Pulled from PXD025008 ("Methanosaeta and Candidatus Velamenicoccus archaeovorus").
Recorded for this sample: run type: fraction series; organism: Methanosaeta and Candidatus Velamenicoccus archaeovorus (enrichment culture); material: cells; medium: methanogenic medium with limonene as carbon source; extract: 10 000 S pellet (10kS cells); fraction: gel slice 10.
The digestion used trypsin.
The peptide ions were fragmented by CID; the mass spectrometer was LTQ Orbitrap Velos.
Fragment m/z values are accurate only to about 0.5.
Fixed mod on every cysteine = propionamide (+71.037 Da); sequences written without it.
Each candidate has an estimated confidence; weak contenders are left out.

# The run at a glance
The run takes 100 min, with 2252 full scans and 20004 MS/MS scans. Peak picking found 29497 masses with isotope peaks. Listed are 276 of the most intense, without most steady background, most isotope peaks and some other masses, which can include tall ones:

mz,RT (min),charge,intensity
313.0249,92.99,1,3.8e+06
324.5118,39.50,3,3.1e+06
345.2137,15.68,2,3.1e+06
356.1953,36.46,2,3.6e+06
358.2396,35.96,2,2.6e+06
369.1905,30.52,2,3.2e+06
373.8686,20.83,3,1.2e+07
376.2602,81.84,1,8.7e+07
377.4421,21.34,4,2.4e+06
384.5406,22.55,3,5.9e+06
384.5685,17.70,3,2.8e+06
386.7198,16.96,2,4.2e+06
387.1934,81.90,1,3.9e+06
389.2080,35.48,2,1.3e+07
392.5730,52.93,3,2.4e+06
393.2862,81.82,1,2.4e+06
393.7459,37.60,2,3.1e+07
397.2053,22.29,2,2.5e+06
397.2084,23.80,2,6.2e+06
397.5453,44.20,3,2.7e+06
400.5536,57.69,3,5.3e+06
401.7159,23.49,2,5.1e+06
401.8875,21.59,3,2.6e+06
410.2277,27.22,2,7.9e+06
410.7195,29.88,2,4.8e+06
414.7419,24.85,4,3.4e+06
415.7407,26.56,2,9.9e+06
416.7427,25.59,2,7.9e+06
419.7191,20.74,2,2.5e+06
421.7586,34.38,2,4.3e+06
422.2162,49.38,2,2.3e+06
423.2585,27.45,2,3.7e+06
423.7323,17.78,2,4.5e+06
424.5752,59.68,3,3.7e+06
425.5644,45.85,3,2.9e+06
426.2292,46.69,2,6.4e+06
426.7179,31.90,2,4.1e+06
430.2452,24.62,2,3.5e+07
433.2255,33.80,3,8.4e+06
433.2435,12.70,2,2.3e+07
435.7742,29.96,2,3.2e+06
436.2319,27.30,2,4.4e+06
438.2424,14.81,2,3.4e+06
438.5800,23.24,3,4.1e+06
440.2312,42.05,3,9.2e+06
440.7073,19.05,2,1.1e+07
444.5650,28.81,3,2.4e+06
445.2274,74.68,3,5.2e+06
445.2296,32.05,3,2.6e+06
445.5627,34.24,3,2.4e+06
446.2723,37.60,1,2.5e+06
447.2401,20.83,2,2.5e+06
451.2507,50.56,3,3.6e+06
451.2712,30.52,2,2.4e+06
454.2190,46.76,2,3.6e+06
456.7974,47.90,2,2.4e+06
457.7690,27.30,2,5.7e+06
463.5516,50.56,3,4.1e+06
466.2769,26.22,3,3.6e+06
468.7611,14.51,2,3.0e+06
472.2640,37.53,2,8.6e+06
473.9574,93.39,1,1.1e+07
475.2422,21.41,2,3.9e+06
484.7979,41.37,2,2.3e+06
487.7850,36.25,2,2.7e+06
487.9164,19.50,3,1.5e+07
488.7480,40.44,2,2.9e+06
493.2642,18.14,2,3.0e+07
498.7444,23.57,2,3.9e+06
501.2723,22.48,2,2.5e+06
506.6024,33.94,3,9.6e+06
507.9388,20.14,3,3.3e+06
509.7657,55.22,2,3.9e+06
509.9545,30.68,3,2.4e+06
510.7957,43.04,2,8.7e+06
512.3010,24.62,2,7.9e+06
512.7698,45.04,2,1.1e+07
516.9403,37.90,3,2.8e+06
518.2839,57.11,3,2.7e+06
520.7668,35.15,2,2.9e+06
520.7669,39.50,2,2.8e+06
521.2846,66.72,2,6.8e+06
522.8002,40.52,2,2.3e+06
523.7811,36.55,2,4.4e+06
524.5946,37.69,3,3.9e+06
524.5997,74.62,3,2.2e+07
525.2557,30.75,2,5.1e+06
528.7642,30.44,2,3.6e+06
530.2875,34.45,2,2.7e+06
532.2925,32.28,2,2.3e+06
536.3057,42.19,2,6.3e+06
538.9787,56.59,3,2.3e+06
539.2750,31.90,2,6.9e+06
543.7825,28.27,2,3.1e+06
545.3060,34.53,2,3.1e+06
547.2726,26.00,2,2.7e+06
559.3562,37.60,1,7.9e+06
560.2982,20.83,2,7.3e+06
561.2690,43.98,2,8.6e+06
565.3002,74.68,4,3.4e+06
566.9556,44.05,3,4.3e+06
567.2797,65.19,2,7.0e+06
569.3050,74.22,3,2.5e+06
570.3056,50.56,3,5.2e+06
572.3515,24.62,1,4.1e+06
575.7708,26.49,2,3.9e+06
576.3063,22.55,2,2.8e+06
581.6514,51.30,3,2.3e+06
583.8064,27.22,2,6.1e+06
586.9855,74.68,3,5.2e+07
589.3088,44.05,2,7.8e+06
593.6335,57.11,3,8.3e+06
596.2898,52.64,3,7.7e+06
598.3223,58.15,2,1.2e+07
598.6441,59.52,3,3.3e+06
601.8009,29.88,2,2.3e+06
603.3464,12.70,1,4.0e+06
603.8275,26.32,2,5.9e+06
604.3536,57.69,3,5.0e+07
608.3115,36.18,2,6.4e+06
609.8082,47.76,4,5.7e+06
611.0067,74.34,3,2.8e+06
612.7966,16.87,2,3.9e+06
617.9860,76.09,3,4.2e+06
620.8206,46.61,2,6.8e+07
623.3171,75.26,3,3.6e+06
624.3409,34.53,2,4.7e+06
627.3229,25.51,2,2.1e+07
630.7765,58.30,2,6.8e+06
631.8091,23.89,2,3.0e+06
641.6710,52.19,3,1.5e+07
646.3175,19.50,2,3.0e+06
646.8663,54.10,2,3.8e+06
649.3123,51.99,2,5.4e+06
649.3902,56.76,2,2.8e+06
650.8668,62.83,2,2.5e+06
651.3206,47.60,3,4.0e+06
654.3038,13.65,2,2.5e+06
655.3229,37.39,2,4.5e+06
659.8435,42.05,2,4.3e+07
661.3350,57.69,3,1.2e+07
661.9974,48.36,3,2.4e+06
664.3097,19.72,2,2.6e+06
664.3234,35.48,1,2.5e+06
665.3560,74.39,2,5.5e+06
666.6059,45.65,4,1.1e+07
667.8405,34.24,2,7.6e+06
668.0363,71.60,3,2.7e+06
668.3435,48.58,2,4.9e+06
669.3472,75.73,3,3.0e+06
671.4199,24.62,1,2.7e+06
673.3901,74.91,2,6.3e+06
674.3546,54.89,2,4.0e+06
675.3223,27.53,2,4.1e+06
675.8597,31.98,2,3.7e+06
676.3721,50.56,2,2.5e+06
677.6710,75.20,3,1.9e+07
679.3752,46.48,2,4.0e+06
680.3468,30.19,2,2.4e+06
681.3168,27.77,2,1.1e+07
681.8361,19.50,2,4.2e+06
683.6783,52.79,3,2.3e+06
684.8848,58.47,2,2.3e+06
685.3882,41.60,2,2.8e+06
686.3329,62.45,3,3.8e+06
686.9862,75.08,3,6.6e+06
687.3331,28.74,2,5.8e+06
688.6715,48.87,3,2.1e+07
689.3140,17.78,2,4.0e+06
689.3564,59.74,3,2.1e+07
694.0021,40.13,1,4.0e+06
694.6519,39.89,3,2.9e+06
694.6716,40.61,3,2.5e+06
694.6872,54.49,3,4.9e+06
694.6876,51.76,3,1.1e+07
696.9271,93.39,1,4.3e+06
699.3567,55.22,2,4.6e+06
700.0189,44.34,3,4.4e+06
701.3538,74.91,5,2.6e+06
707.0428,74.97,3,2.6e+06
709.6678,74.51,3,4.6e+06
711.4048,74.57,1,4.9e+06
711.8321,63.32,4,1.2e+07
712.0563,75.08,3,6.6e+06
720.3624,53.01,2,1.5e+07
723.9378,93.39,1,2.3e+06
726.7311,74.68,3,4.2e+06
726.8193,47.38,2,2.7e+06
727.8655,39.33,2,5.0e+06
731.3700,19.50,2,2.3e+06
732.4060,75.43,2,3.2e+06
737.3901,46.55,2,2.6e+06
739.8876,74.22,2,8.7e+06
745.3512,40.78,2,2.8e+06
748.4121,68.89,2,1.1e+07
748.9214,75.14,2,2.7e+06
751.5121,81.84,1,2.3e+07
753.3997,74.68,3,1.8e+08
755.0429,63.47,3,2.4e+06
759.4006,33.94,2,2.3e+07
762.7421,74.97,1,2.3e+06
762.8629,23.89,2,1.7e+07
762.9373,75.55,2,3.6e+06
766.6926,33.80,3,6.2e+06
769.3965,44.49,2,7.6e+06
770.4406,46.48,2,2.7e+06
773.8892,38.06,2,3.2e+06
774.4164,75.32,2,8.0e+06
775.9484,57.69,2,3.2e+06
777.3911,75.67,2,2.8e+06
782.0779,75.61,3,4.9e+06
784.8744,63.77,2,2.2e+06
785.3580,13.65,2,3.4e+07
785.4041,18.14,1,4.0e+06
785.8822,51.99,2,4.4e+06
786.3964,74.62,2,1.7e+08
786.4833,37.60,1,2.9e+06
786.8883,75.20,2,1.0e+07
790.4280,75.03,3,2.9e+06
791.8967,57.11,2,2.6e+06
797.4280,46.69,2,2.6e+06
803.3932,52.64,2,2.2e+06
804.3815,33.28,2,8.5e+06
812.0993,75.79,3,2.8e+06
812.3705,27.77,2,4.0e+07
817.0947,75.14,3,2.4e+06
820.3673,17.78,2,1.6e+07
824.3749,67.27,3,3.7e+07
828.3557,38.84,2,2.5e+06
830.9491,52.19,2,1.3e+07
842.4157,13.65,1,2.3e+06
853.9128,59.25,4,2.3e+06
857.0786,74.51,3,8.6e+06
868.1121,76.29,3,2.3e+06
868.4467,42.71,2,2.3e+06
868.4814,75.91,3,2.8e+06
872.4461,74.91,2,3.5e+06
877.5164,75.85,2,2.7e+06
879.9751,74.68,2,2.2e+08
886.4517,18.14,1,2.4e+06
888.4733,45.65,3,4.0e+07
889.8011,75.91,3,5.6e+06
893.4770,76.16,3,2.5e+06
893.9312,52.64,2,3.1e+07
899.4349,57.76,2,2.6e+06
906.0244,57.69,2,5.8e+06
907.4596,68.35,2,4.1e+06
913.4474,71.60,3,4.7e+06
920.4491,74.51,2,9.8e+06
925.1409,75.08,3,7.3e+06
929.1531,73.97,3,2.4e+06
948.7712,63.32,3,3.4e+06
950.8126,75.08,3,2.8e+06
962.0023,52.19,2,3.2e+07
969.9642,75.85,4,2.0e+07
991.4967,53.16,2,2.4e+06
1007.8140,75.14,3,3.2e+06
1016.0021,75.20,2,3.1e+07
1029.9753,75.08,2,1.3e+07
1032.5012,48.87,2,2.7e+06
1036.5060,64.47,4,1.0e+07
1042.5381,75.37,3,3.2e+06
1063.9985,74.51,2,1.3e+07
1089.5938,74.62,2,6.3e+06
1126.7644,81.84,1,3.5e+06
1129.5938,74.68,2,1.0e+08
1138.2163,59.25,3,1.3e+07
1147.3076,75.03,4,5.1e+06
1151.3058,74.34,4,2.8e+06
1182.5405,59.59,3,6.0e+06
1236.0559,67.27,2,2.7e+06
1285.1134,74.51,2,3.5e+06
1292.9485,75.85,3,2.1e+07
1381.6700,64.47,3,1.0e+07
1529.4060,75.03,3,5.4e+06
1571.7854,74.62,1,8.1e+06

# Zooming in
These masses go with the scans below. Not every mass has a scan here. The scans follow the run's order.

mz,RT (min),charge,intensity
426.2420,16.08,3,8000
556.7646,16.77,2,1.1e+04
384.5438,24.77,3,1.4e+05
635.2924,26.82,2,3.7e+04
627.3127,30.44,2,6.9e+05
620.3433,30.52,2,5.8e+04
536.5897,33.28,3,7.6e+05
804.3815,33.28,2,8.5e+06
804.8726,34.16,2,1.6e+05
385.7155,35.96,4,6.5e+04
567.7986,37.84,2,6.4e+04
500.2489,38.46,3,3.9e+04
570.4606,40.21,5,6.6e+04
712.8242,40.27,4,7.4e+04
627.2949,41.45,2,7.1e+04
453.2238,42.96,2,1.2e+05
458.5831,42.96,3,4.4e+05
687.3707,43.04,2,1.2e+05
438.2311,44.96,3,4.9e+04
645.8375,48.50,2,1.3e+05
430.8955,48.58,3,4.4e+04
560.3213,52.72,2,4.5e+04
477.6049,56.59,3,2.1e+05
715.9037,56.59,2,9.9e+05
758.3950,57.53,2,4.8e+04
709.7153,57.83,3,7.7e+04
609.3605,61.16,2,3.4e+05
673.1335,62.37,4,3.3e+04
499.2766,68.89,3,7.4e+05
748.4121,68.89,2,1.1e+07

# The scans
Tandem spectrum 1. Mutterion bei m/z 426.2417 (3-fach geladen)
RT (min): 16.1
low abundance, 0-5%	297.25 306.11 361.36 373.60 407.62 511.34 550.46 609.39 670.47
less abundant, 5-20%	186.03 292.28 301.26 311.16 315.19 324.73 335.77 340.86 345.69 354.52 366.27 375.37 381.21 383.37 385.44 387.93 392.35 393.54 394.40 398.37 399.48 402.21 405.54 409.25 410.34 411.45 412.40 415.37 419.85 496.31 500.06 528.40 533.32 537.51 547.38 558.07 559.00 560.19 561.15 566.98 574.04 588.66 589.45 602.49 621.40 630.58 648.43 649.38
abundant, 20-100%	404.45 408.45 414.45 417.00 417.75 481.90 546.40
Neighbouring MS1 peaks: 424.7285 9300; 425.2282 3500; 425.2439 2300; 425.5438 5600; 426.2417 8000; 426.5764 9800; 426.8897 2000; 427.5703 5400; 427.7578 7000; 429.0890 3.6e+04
ID: QKGTITSEATIK, 0.95
Marked peaks: 414.45 is b8-H2O++; 648.43 is y6; 375.37 is y7++; 315.19 is b6++; 324.73 is y6++; 528.40 is b5; 649.38 is y6 M+1; 361.36 is y3

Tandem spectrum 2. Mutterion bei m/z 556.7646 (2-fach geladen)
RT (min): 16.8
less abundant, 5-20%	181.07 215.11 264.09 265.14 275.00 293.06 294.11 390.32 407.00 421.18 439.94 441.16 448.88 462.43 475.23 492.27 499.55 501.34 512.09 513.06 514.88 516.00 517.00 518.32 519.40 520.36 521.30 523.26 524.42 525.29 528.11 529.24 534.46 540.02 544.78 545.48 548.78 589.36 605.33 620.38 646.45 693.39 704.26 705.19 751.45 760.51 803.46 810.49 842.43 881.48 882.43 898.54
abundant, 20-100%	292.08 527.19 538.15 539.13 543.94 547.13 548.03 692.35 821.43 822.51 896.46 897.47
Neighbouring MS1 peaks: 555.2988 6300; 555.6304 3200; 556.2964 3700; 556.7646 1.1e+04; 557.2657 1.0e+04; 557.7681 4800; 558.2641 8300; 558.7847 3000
ID: YQESSETIR, 0.99
Marked peaks: 821.43 is y7; 822.51 is y7 M+1; 692.35 is y6; 292.08 is b2; 518.32 is y4; 275.00 is b2-NH3; 421.18 is b3; 605.33 is y5; 475.23 is y8++; 264.09 is a2; 519.40 is y4 M+1; 693.39 is y6 M+1; 803.46 is y7-H2O; 501.34 is y4-NH3

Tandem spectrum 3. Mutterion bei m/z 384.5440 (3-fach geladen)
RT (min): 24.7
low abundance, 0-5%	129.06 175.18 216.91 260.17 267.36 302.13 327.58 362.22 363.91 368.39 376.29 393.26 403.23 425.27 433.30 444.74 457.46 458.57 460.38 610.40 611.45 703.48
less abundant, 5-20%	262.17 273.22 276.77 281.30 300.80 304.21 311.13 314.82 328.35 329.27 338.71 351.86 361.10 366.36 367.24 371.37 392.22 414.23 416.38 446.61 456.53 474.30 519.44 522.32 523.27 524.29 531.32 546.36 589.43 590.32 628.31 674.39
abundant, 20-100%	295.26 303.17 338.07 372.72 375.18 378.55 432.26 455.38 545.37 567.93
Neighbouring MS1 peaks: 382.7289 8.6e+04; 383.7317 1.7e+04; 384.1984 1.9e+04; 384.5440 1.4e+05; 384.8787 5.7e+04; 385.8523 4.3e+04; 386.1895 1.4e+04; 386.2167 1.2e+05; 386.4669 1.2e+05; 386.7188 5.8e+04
ID: QLHVEIEQR, 0.99
Marked peaks: 378.55 is precursor-H2O+++; 295.26 is b5-H2O++; 432.26 is y3; 545.37 is y4; 338.07 is y5++; 303.17 is y2; 361.10 is b6++ or b3-H2O; 416.38 is b7-H2O++; 351.86 is b6-H2O++; 273.22 is y4++; 674.39 is y5; 546.36 is y4 M+1; 433.30 is y3 M+1; 175.18 is y1

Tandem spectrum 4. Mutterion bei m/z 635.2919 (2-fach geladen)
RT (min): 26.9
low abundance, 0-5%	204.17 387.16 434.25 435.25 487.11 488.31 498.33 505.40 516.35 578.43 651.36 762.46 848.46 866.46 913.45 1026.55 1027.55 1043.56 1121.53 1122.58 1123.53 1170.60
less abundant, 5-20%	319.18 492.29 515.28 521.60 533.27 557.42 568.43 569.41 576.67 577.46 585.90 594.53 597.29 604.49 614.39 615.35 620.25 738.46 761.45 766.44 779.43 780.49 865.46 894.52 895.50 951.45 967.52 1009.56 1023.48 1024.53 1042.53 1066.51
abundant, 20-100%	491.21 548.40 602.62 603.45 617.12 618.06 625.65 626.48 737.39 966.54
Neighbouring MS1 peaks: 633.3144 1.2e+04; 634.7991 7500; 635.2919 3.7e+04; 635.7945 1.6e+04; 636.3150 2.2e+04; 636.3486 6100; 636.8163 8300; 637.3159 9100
ID: VGM[Oxidation]TQVFGDDGK, 0.99
Marked peaks: 626.48 is precursor-H2O++; 737.39 is y7; 491.21 is y5; 548.40 is y10-H2O++; 966.54 is y9; 585.90 is y11++; 557.42 is y10++; 614.39 is b6-H2O; 865.46 is y8; 620.25 is y6-H2O; 779.43 is b7; 533.27 is b5; 967.52 is y9 M+1; 1066.51 is b10; 761.45 is b7-H2O; 319.18 is y3; 951.45 is b9; 515.28 is b5-H2O; 738.46 is y7 M+1; 780.49 is b7 M+1; 492.29 is y5 M+1; 434.25 is y4; 505.40 is a5; 1123.53 is b11; 866.46 is y8 M+1; 1170.60 is y11; 387.16 is b4-H2O; 848.46 is y8-NH3; 204.17 is y2

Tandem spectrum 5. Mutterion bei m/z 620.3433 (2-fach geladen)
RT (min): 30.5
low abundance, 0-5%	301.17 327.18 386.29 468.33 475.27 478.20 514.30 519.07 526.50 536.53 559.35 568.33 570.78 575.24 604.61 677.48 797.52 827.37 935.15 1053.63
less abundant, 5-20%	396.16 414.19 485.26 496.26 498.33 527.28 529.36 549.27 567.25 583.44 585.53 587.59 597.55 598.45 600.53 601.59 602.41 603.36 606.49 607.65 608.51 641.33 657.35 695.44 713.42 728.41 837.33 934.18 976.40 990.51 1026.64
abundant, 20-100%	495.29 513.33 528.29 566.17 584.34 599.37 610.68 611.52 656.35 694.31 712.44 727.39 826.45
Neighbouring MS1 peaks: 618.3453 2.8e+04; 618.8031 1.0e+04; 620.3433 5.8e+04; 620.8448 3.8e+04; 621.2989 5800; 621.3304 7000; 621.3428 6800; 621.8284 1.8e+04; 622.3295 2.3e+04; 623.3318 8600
ID: SVNLVAGAPGAGAR, 0.99
Marked peaks: 727.39 is y9; 656.35 is y8; 528.29 is y6; 712.44 is b8; 584.34 is b6; 513.33 is b5; 826.45 is y10; 599.37 is y7; 495.29 is b5-H2O; 694.31 is b8-H2O; 414.19 is b4 or y5-NH3; 728.41 is y9 M+1; 657.35 is y8 M+1; 695.44 is b8-H2O M+1; 527.28 is y12++; 529.36 is y6 M+1; 396.16 is b4-H2O; 600.53 is y7 M+1; 641.33 is b7; 485.26 is a5; 585.53 is b6 M+1; 713.42 is b8 M+1; 827.37 is y10 M+1; 301.17 is b3; 386.29 is a4; 514.30 is b5 M+1; 1053.63 is y12

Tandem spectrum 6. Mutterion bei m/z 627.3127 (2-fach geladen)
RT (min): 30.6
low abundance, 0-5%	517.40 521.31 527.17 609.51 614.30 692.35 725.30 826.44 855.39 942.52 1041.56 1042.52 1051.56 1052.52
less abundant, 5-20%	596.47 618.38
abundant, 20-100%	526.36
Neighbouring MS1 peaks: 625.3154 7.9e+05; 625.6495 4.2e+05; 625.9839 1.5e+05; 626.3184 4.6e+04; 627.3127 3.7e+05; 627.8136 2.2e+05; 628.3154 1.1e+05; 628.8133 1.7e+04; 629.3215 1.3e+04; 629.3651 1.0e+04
ID: TTPGATGFIGM[Oxidation]GK, 0.90
Marked peaks: 526.36 is y11++; 618.38 is precursor-H2O++; 1051.56 is y11; 517.40 is y11-H2O++; 1052.52 is y11 M+1; 521.31 is y5

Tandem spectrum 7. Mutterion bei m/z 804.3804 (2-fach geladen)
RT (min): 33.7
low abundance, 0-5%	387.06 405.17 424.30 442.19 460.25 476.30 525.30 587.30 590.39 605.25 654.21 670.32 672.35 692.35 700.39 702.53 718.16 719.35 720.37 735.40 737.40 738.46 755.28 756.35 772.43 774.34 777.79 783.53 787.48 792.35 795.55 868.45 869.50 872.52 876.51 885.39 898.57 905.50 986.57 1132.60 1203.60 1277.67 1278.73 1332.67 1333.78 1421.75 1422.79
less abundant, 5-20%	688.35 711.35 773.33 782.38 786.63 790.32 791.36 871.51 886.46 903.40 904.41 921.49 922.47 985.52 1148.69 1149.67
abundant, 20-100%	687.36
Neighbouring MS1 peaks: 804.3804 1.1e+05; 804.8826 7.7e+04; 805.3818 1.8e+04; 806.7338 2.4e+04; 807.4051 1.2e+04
ID: SVGSEYNALPNAEEK, 0.99
Marked peaks: 687.36 is y6; 903.40 is b9-H2O; 688.35 is y6 M+1; 921.49 is b9; 871.51 is y8; 985.52 is y9; 1148.69 is y10; 790.32 is b8-H2O; 782.38 is y7-H2O; 711.35 is y13++; 1149.67 is y10 M+1; 922.47 is b9 M+1; 872.52 is y8 M+1; 1277.67 is y11; 590.39 is y5; 1421.75 is y13; 720.37 is b7-NH3; 442.19 is b5-H2O; 986.57 is y9 M+1; 605.25 is b6-H2O; 476.30 is y4; 1203.60 is b12; 670.32 is y6-NH3; 737.40 is b7; 795.55 is precursor-H2O++; 1332.67 is b13; 1422.79 is y13 M+1; 1333.78 is b13 M+1; 1278.73 is y11 M+1; 1132.60 is b11

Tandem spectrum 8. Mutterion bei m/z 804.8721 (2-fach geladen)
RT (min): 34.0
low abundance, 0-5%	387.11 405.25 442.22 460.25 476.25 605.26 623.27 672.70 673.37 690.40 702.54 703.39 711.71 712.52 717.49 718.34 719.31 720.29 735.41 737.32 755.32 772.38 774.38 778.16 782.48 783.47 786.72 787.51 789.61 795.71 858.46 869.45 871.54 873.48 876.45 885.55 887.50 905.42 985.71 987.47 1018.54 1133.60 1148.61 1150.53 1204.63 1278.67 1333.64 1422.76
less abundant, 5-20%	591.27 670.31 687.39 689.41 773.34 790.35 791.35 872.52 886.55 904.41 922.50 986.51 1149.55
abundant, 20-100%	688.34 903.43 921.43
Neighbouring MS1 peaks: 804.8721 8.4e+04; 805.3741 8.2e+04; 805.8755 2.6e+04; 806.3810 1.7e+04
Compared with scan 7, this peptide measures about 0.98 Da heavier. The peaks in common include scan 7's b7, b9 and y4.
ID: SVGSEYNALPN[Deamidated]AEEK, 0.99
Marked peaks: 688.34 is y6; 903.43 is b9-H2O; 921.43 is b9; 790.35 is b8-H2O; 591.27 is y5; 986.51 is y9; 1149.55 is y10; 689.41 is y6 M+1; 872.52 is y8; 922.50 is b9 M+1; 670.31 is y6-H2O; 605.26 is b6-H2O; 1204.63 is b12; 476.25 is y4; 783.47 is y7-H2O; 1422.76 is y13; 720.29 is b7-NH3; 1150.53 is y10 M+1; 442.22 is b5-H2O; 1333.64 is b13; 405.25 is y3; 1018.54 is b10; 737.32 is b7; 987.47 is y9 M+1; 873.48 is y8 M+1

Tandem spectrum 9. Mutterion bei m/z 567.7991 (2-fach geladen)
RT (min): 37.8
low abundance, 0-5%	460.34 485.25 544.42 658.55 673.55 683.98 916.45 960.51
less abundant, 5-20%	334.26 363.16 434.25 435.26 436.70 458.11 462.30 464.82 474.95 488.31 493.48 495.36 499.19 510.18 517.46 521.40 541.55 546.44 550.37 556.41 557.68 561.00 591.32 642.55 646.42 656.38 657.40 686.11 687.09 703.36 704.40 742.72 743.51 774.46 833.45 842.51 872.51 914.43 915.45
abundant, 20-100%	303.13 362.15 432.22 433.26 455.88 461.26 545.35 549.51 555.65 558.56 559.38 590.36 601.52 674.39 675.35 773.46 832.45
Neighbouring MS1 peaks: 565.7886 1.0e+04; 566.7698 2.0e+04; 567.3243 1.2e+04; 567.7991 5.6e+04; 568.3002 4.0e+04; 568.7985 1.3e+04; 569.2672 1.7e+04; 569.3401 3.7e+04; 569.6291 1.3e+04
Relative to scan 3, the neutral mass is about 17.03 Da lighter. The peaks in common include that scan's y2, y3, y4 and y5.
ID: [Gln->pyro-Glu]-QLHVEIEQR, 0.99
Marked peaks: 674.39 is y5; 558.56 is precursor-H2O++; 773.46 is y6; 362.15 is b3; 455.88 is y7++; 461.26 is b4; 545.35 is y4; 590.36 is b5; 675.35 is y5 M+1; 303.13 is y2; 832.45 is b7; 432.22 is y3; 703.36 is b6; 774.46 is y6 M+1; 656.38 is y5-H2O; 363.16 is b3 M+1; 833.45 is b7 M+1; 591.32 is b5 M+1; 334.26 is a3; 546.44 is y4 M+1; 462.30 is b4 M+1; 704.40 is b6 M+1; 960.51 is b8

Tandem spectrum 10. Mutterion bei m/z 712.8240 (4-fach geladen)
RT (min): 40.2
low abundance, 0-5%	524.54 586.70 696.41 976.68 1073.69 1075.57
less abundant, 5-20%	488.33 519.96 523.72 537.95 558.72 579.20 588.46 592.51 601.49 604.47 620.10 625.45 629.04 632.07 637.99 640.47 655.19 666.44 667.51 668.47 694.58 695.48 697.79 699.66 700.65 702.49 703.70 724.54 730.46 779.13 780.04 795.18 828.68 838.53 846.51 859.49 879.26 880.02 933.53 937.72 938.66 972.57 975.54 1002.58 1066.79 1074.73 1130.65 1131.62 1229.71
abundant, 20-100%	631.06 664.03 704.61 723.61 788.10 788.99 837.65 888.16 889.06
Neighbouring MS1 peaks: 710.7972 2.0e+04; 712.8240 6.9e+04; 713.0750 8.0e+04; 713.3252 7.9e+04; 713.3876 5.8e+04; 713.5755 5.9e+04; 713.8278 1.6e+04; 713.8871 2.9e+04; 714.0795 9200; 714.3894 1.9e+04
ID: FKAQELEEVTVENACAQHGCHPHE, 0.90
Marked peaks: 788.10 is y13++; 888.16 is y15++; 837.65 is y14++; 723.61 is y12++; 937.72 is y16++; 666.44 is y11++; 588.46 is b10++; 592.51 is y15+++; 975.54 is b8; 558.72 is y14+++; 1074.73 is b9; 625.45 is y16+++; 972.57 is b17-H2O++; 846.51 is b7; 700.65 is b18+++; 488.33 is b8++; 637.99 is b11++; 537.95 is b9++; 702.49 is b12++; 795.18 is b14++; 604.47 is b5; 1075.57 is b9 M+1; 976.68 is b8 M+1

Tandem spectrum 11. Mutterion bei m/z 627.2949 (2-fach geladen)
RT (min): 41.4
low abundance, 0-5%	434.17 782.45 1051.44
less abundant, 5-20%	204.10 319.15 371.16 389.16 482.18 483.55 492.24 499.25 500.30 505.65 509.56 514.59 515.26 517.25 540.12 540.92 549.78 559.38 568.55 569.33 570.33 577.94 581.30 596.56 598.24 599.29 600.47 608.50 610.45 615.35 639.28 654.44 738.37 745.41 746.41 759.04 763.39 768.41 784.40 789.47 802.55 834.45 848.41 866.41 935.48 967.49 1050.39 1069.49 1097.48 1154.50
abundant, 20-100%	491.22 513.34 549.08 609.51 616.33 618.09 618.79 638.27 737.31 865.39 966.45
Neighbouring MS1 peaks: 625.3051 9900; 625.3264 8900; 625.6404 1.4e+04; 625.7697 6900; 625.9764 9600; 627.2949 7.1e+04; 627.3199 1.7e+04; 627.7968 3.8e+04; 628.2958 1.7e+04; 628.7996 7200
Relative to scan 4, this peptide measures about 15.99 Da lighter. The peaks in common include that scan's y2, y3, y4, y5, y7, y8 and y9. Shifted by that mass, divided by the ion's charge: scan 4's b5 to 517.25, b7 to 763.39, b9 to 935.48, b10 to 1050.39, y10++ to 549.08.
ID: VGMTQVFGDDGK, 0.99
Marked peaks: 618.09 is precursor-H2O++; 638.27 is y6; 737.31 is y7; 491.22 is y5; 549.08 is y10++; 966.45 is y9; 865.39 is y8; 616.33 is b6; 598.24 is b6-H2O; 639.28 is y6 M+1; 738.37 is y7 M+1; 763.39 is b7; 517.25 is b5; 1050.39 is b10; 967.49 is y9 M+1; 745.41 is b7-H2O; 866.41 is y8 M+1; 848.41 is y8-NH3; 1154.50 is y11; 499.25 is b5-H2O; 492.24 is y5 M+1; 319.15 is y3; 389.16 is b4; 577.94 is y11++; 935.48 is b9; 371.16 is b4-H2O; 1097.48 is y10; 204.10 is y2; 434.17 is y4; 1051.44 is b10 M+1

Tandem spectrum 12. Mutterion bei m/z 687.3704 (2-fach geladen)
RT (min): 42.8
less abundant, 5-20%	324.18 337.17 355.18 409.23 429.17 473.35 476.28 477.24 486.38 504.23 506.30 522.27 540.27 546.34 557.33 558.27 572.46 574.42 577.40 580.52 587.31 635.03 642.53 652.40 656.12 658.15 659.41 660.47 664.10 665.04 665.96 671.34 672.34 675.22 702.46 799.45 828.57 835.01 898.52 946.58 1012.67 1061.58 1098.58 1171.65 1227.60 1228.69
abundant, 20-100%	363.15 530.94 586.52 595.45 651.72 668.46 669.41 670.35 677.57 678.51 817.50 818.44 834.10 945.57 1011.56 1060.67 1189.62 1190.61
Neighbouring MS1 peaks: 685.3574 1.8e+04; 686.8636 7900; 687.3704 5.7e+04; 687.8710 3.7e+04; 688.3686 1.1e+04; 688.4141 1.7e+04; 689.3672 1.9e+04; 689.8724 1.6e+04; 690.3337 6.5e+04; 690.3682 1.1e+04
ID: AIEDKMPLLSEK, 0.99
Marked peaks: 586.52 is y10-H2O++; 669.41 is y6-NH3; 817.50 is y7; 678.51 is precursor-H2O++; 595.45 is y10++; 670.35 is y6-NH3 M+1; 945.57 is y8; 1060.67 is y9; 363.15 is y3; 1189.62 is y10; 818.44 is y7 M+1; 1011.56 is b9; 530.94 is y9++; 1190.61 is y10 M+1; 506.30 is b9++; 946.58 is y8 M+1; 476.28 is y4; 1061.58 is y9 M+1; 557.33 is b5; 429.17 is b4; 540.27 is b5-NH3; 898.52 is b8; 1227.60 is b11; 473.35 is y8++; 1012.67 is b9 M+1; 1098.58 is b10; 477.24 is y4 M+1; 1171.65 is y10-H2O; 409.23 is y7++; 799.45 is y7-H2O; 1228.69 is b11 M+1; 572.46 is y5-NH3

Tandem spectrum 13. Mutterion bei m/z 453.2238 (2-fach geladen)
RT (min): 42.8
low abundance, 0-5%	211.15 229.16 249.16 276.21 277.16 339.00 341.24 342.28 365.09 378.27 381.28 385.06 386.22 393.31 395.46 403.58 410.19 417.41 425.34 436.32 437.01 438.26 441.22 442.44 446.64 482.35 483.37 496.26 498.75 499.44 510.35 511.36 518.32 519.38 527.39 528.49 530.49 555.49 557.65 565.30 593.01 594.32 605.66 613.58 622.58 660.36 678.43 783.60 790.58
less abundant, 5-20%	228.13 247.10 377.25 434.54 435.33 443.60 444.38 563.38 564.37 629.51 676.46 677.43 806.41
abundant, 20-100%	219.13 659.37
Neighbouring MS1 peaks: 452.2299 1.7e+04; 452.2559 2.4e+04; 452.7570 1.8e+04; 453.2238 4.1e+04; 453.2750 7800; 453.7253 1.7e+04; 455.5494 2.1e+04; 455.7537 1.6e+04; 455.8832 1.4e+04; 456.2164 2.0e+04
ID: VFYDFSK, 0.85; or anything else, 0.15
Marked peaks: 659.37 is y5; 219.13 is a2; 247.10 is b2; 806.41 is y6; 496.26 is y4; 381.28 is y3; 660.36 is y5 M+1

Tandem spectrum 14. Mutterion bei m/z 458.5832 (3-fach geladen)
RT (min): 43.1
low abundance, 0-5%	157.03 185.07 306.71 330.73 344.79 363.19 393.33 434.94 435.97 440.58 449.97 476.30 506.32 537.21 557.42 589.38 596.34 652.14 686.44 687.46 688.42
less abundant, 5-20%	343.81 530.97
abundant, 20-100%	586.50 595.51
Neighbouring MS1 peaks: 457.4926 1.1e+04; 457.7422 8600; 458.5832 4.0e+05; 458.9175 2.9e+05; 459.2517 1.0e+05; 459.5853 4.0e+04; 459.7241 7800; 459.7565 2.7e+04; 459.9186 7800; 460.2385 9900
The same neutral mass as scan 12, in a different charge state and at about the same time. The peaks in common include scan 12's y3, y4, y9++ and y10++.
ID: AIEDKMPLLSEK, 0.99
Marked peaks: 595.51 is y10++; 586.50 is y10-H2O++; 530.97 is y9++; 343.81 is y6++; 476.30 is y4; 185.07 is b2; 686.44 is y6; 688.42 is b6; 449.97 is b8++; 363.19 is y3; 393.33 is b7++; 434.94 is y11+++; 652.14 is y11++; 589.38 is y5; 687.46 is y6 M+1

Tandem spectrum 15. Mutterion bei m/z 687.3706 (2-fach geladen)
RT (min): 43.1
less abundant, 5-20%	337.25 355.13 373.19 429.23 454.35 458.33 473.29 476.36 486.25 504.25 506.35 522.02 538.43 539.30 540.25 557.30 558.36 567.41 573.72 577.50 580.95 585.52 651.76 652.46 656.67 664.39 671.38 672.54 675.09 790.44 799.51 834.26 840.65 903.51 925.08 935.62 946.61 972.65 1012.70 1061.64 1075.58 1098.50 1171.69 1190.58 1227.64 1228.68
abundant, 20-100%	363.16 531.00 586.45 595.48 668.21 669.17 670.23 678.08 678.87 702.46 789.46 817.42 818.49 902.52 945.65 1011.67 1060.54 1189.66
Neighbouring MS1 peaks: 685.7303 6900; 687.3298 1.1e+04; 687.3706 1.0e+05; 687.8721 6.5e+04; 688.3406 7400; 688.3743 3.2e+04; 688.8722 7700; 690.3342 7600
The same precursor as scan 12 and at about the same time. Recurring here: scan 12's y4, y7, y8, y8++, y9, y9++, y10 and y10++.
ID: AIEDKMPLLSEK, 0.99
Marked peaks: 817.42 is y7; 595.48 is y10++; 678.08 is precursor-H2O++; 945.65 is y8; 1060.54 is y9; 1189.66 is y10; 818.49 is y7 M+1; 531.00 is y9++; 363.16 is y3; 1011.67 is b9; 476.36 is y4; 1190.58 is y10 M+1; 1061.64 is y9 M+1; 946.61 is y8 M+1; 429.23 is b4; 473.29 is y8++; 557.30 is b5; 540.25 is b5-NH3; 1098.50 is b10; 458.33 is y4-H2O; 1012.70 is b9 M+1; 799.51 is y7-H2O; 1227.64 is b11; 1228.68 is b11 M+1; 1171.69 is y10-H2O

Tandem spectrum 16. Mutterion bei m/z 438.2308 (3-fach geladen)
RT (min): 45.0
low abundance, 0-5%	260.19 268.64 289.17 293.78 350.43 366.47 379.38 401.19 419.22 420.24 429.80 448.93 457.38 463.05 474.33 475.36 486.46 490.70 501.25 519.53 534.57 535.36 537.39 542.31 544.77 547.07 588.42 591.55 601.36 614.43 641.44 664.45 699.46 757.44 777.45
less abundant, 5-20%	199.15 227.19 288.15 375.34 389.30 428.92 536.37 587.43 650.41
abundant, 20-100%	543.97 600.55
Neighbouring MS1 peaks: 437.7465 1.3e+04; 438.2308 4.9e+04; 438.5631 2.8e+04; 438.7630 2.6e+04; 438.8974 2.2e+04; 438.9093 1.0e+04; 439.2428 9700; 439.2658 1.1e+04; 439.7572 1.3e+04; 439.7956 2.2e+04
ID: LLDDVGFDYKK, 0.99
Marked peaks: 543.97 is y9++; 600.55 is y10++; 428.92 is y7++; 536.37 is y4-NH3; 199.15 is a2; 227.19 is b2; 486.46 is y8++; 537.39 is y4-NH3 M+1

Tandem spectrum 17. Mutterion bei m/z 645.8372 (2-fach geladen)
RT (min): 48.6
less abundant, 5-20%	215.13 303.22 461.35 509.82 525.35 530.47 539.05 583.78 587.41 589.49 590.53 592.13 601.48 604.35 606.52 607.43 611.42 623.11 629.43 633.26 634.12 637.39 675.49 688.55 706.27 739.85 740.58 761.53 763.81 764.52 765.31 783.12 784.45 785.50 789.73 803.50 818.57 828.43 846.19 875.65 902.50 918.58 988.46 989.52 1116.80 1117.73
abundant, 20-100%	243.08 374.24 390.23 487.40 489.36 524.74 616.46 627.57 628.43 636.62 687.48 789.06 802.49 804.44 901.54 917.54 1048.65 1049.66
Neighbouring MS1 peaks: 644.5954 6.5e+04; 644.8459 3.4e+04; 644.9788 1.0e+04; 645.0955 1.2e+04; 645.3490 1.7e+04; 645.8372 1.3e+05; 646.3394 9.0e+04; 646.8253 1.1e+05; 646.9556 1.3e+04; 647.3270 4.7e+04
ID: IEFVDAEIAQR, 0.99
Marked peaks: 1048.65 is y9; 802.49 is y7; 901.54 is y8; 687.48 is y6; 636.62 is precursor-H2O++; 616.46 is y5; 1049.66 is y9 M+1; 374.24 is y3; 487.40 is y4; 390.23 is b3; 917.54 is b8; 489.36 is b4; 804.44 is b7; 243.08 is b2; 988.46 is b9; 604.35 is b5; 803.50 is y7 M+1; 461.35 is a4; 675.49 is b6; 215.13 is a2; 303.22 is y2; 902.50 is y8 M+1; 589.49 is y10++; 918.58 is b8 M+1; 688.55 is y6 M+1; 785.50 is y7-NH3; 784.45 is y7-H2O; 989.52 is b9 M+1

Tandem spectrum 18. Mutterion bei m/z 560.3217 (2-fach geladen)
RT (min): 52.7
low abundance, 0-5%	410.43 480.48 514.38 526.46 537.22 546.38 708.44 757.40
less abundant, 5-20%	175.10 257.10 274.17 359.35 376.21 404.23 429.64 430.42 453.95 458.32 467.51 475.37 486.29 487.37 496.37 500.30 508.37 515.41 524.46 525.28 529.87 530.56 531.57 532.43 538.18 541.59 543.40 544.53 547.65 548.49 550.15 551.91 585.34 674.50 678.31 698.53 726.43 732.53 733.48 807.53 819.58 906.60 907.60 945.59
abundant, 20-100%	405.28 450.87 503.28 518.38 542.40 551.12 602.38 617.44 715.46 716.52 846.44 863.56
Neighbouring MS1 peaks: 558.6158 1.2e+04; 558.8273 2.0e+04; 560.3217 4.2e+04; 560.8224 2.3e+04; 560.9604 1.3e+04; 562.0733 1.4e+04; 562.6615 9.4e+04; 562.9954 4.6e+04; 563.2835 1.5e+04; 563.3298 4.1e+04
ID: AGQFVVLMVR, 0.99
Marked peaks: 617.44 is y5; 503.28 is b5; 518.38 is y4; 405.28 is y3; 715.46 is b7; 716.52 is y6; 863.56 is y7; 602.38 is b6; 551.12 is precursor-H2O++; 846.44 is b8; 496.37 is y8++; 274.17 is y2; 945.59 is b9; 404.23 is b4; 486.29 is b5-NH3; 257.10 is b3; 698.53 is y6-H2O or b7-NH3; 585.34 is b6-NH3; 175.10 is y1; 376.21 is a4; 500.30 is y4-H2O

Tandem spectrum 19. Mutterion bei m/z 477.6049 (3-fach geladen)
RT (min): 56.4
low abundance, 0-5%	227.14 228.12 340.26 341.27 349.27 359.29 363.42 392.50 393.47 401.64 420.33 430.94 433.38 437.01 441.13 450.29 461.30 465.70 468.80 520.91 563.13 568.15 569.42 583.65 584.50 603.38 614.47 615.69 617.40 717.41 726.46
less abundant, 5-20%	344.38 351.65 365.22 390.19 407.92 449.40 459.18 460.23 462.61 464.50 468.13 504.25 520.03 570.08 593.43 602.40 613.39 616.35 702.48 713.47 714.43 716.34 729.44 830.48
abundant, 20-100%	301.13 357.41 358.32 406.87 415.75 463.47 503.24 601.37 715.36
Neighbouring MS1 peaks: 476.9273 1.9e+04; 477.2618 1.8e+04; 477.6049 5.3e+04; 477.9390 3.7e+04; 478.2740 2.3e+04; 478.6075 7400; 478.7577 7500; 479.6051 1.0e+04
ID: VQIFQITPESIR, 0.99
Marked peaks: 415.75 is b7++; 601.37 is y5; 463.47 is y8-H2O++; 301.13 is y5++; 406.87 is b7-H2O++; 593.43 is y10-H2O++; 520.03 is b9-H2O++; 729.44 is b6; 616.35 is b5; 351.65 is y6++; 830.48 is b7; 504.25 is y4; 365.22 is b6++; 702.48 is y6; 617.40 is b5 M+1; 228.12 is b2

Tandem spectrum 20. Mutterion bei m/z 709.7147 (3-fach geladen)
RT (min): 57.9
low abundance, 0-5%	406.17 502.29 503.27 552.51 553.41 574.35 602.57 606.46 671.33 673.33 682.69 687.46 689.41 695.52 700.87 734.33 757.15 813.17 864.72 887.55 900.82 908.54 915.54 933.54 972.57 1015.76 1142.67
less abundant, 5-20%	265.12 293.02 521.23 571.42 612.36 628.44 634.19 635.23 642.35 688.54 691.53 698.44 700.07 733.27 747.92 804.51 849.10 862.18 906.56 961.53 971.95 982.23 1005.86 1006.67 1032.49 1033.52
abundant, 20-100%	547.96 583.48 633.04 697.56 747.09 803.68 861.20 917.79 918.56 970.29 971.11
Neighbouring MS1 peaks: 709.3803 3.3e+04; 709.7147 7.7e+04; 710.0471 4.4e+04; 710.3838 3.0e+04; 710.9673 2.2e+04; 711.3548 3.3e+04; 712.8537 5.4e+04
ID: YELDLVEVAPQVKPPVCR via the M+1 peak, 0.99
Marked peaks: 697.56 is y12++; 917.79 is y16++; 747.09 is y13++; 547.96 is y9++; 861.20 is y15++; 583.48 is y10++; 633.04 is y11++; 803.68 is y14++; 1032.49 is b9; 733.27 is b6; 293.02 is b2; 688.54 is y12-H2O++; 521.23 is b4; 642.35 is y5; 1033.52 is b9 M+1; 961.53 is b8; 265.12 is a2; 734.33 is b6 M+1; 406.17 is b3

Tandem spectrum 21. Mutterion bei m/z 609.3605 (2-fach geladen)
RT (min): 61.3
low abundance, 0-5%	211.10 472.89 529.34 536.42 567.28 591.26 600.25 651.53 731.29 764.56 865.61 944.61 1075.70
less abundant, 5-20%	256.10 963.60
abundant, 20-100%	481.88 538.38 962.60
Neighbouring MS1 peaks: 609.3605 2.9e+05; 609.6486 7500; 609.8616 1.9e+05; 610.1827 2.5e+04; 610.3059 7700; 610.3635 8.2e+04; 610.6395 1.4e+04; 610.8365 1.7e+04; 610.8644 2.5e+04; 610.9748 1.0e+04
ID: AAIPTIDYILK, 0.99
Marked peaks: 481.88 is y8++; 962.60 is y8; 538.38 is y9++; 963.60 is y8 M+1; 256.10 is b3; 472.89 is y8-H2O++; 600.25 is precursor-H2O++; 944.61 is y8-H2O; 536.42 is y4

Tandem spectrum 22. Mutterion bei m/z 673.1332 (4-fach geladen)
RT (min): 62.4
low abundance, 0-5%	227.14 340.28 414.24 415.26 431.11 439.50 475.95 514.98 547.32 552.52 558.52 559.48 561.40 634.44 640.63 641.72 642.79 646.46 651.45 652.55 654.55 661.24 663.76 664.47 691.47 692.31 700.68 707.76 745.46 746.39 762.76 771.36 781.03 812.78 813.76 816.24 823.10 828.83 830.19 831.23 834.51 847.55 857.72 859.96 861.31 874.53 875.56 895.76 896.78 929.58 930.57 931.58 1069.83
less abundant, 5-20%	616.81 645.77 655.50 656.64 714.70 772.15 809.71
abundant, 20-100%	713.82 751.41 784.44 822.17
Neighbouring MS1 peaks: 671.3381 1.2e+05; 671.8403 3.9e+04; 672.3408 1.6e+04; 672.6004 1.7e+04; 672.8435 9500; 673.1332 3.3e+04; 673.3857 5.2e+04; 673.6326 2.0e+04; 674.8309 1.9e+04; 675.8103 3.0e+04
ID: LLLVIPNIVHTSVPAGDPSHNQIVR, 0.90
Marked peaks: 822.17 is y23+++; 713.82 is y20+++; 784.44 is b15++ or y22+++; 751.41 is y21+++; 645.77 is y12++; 552.52 is b5; 227.14 is b2; 700.68 is b13++; 1069.83 is y20++; 340.28 is b3

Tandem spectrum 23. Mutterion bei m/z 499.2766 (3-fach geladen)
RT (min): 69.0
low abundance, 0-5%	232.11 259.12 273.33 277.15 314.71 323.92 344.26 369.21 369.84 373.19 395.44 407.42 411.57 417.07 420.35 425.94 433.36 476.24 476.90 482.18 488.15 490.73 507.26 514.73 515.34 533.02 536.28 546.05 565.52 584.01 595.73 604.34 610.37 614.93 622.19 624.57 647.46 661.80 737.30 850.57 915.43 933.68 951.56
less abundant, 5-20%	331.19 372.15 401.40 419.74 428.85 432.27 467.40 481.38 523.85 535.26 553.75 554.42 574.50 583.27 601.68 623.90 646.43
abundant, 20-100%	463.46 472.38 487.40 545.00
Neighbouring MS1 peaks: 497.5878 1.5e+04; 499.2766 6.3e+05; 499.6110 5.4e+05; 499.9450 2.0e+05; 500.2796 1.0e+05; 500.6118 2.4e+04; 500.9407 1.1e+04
ID: EFLYSPLTLTVGR, 0.99
Marked peaks: 463.46 is y9-H2O++; 545.00 is y10-H2O++ or y5; 472.38 is y9++; 535.26 is b4-H2O; 432.27 is y4; 372.15 is b3-H2O; 523.85 is b9-H2O++; 331.19 is y3; 583.27 is b10++; 646.43 is y6; 553.75 is y10++; 428.85 is y8++; 623.90 is b11-H2O++; 533.02 is b9++; 232.11 is y2; 850.57 is b7; 536.28 is b4-H2O M+1; 476.24 is b8++; 951.56 is b8; 737.30 is b6; 433.36 is y4 M+1; 369.21 is b6++; 323.92 is y6++; 273.33 is y5++; 647.46 is y6 M+1; 373.19 is b3-H2O M+1

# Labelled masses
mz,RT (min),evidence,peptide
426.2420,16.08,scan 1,QKGTITSEATIK
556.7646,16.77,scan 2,YQESSETIR
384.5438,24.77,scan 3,QLHVEIEQR
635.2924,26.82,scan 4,VGM[Oxidation]TQVFGDDGK
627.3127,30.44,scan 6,TTPGATGFIGM[Oxidation]GK
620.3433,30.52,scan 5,SVNLVAGAPGAGAR
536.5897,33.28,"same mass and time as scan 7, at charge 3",SVGSEYNALPNAEEK
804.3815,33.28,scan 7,SVGSEYNALPNAEEK
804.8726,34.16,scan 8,SVGSEYNALPN[Deamidated]AEEK
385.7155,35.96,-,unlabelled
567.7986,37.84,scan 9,[Gln->pyro-Glu]-QLHVEIEQR
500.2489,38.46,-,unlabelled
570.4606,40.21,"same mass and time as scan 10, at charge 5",FKAQELEEVTVENACAQHGCHPHE
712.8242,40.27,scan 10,FKAQELEEVTVENACAQHGCHPHE
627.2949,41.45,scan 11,VGMTQVFGDDGK
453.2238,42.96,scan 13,VFYDFSK
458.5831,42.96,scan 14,AIEDKMPLLSEK
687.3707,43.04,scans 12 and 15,AIEDKMPLLSEK
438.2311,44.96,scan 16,LLDDVGFDYKK
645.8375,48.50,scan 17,IEFVDAEIAQR
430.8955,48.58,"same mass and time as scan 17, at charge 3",IEFVDAEIAQR
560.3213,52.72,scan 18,AGQFVVLMVR
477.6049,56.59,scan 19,VQIFQITPESIR
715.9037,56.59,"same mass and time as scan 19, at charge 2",VQIFQITPESIR
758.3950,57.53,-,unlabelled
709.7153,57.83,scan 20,YELDLVEVAPQVKPPVCR via the M+1 peak
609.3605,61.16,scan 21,AAIPTIDYILK
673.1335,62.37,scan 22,LLLVIPNIVHTSVPAGDPSHNQIVR
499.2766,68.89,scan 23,EFLYSPLTLTVGR
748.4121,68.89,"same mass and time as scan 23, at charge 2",EFLYSPLTLTVGR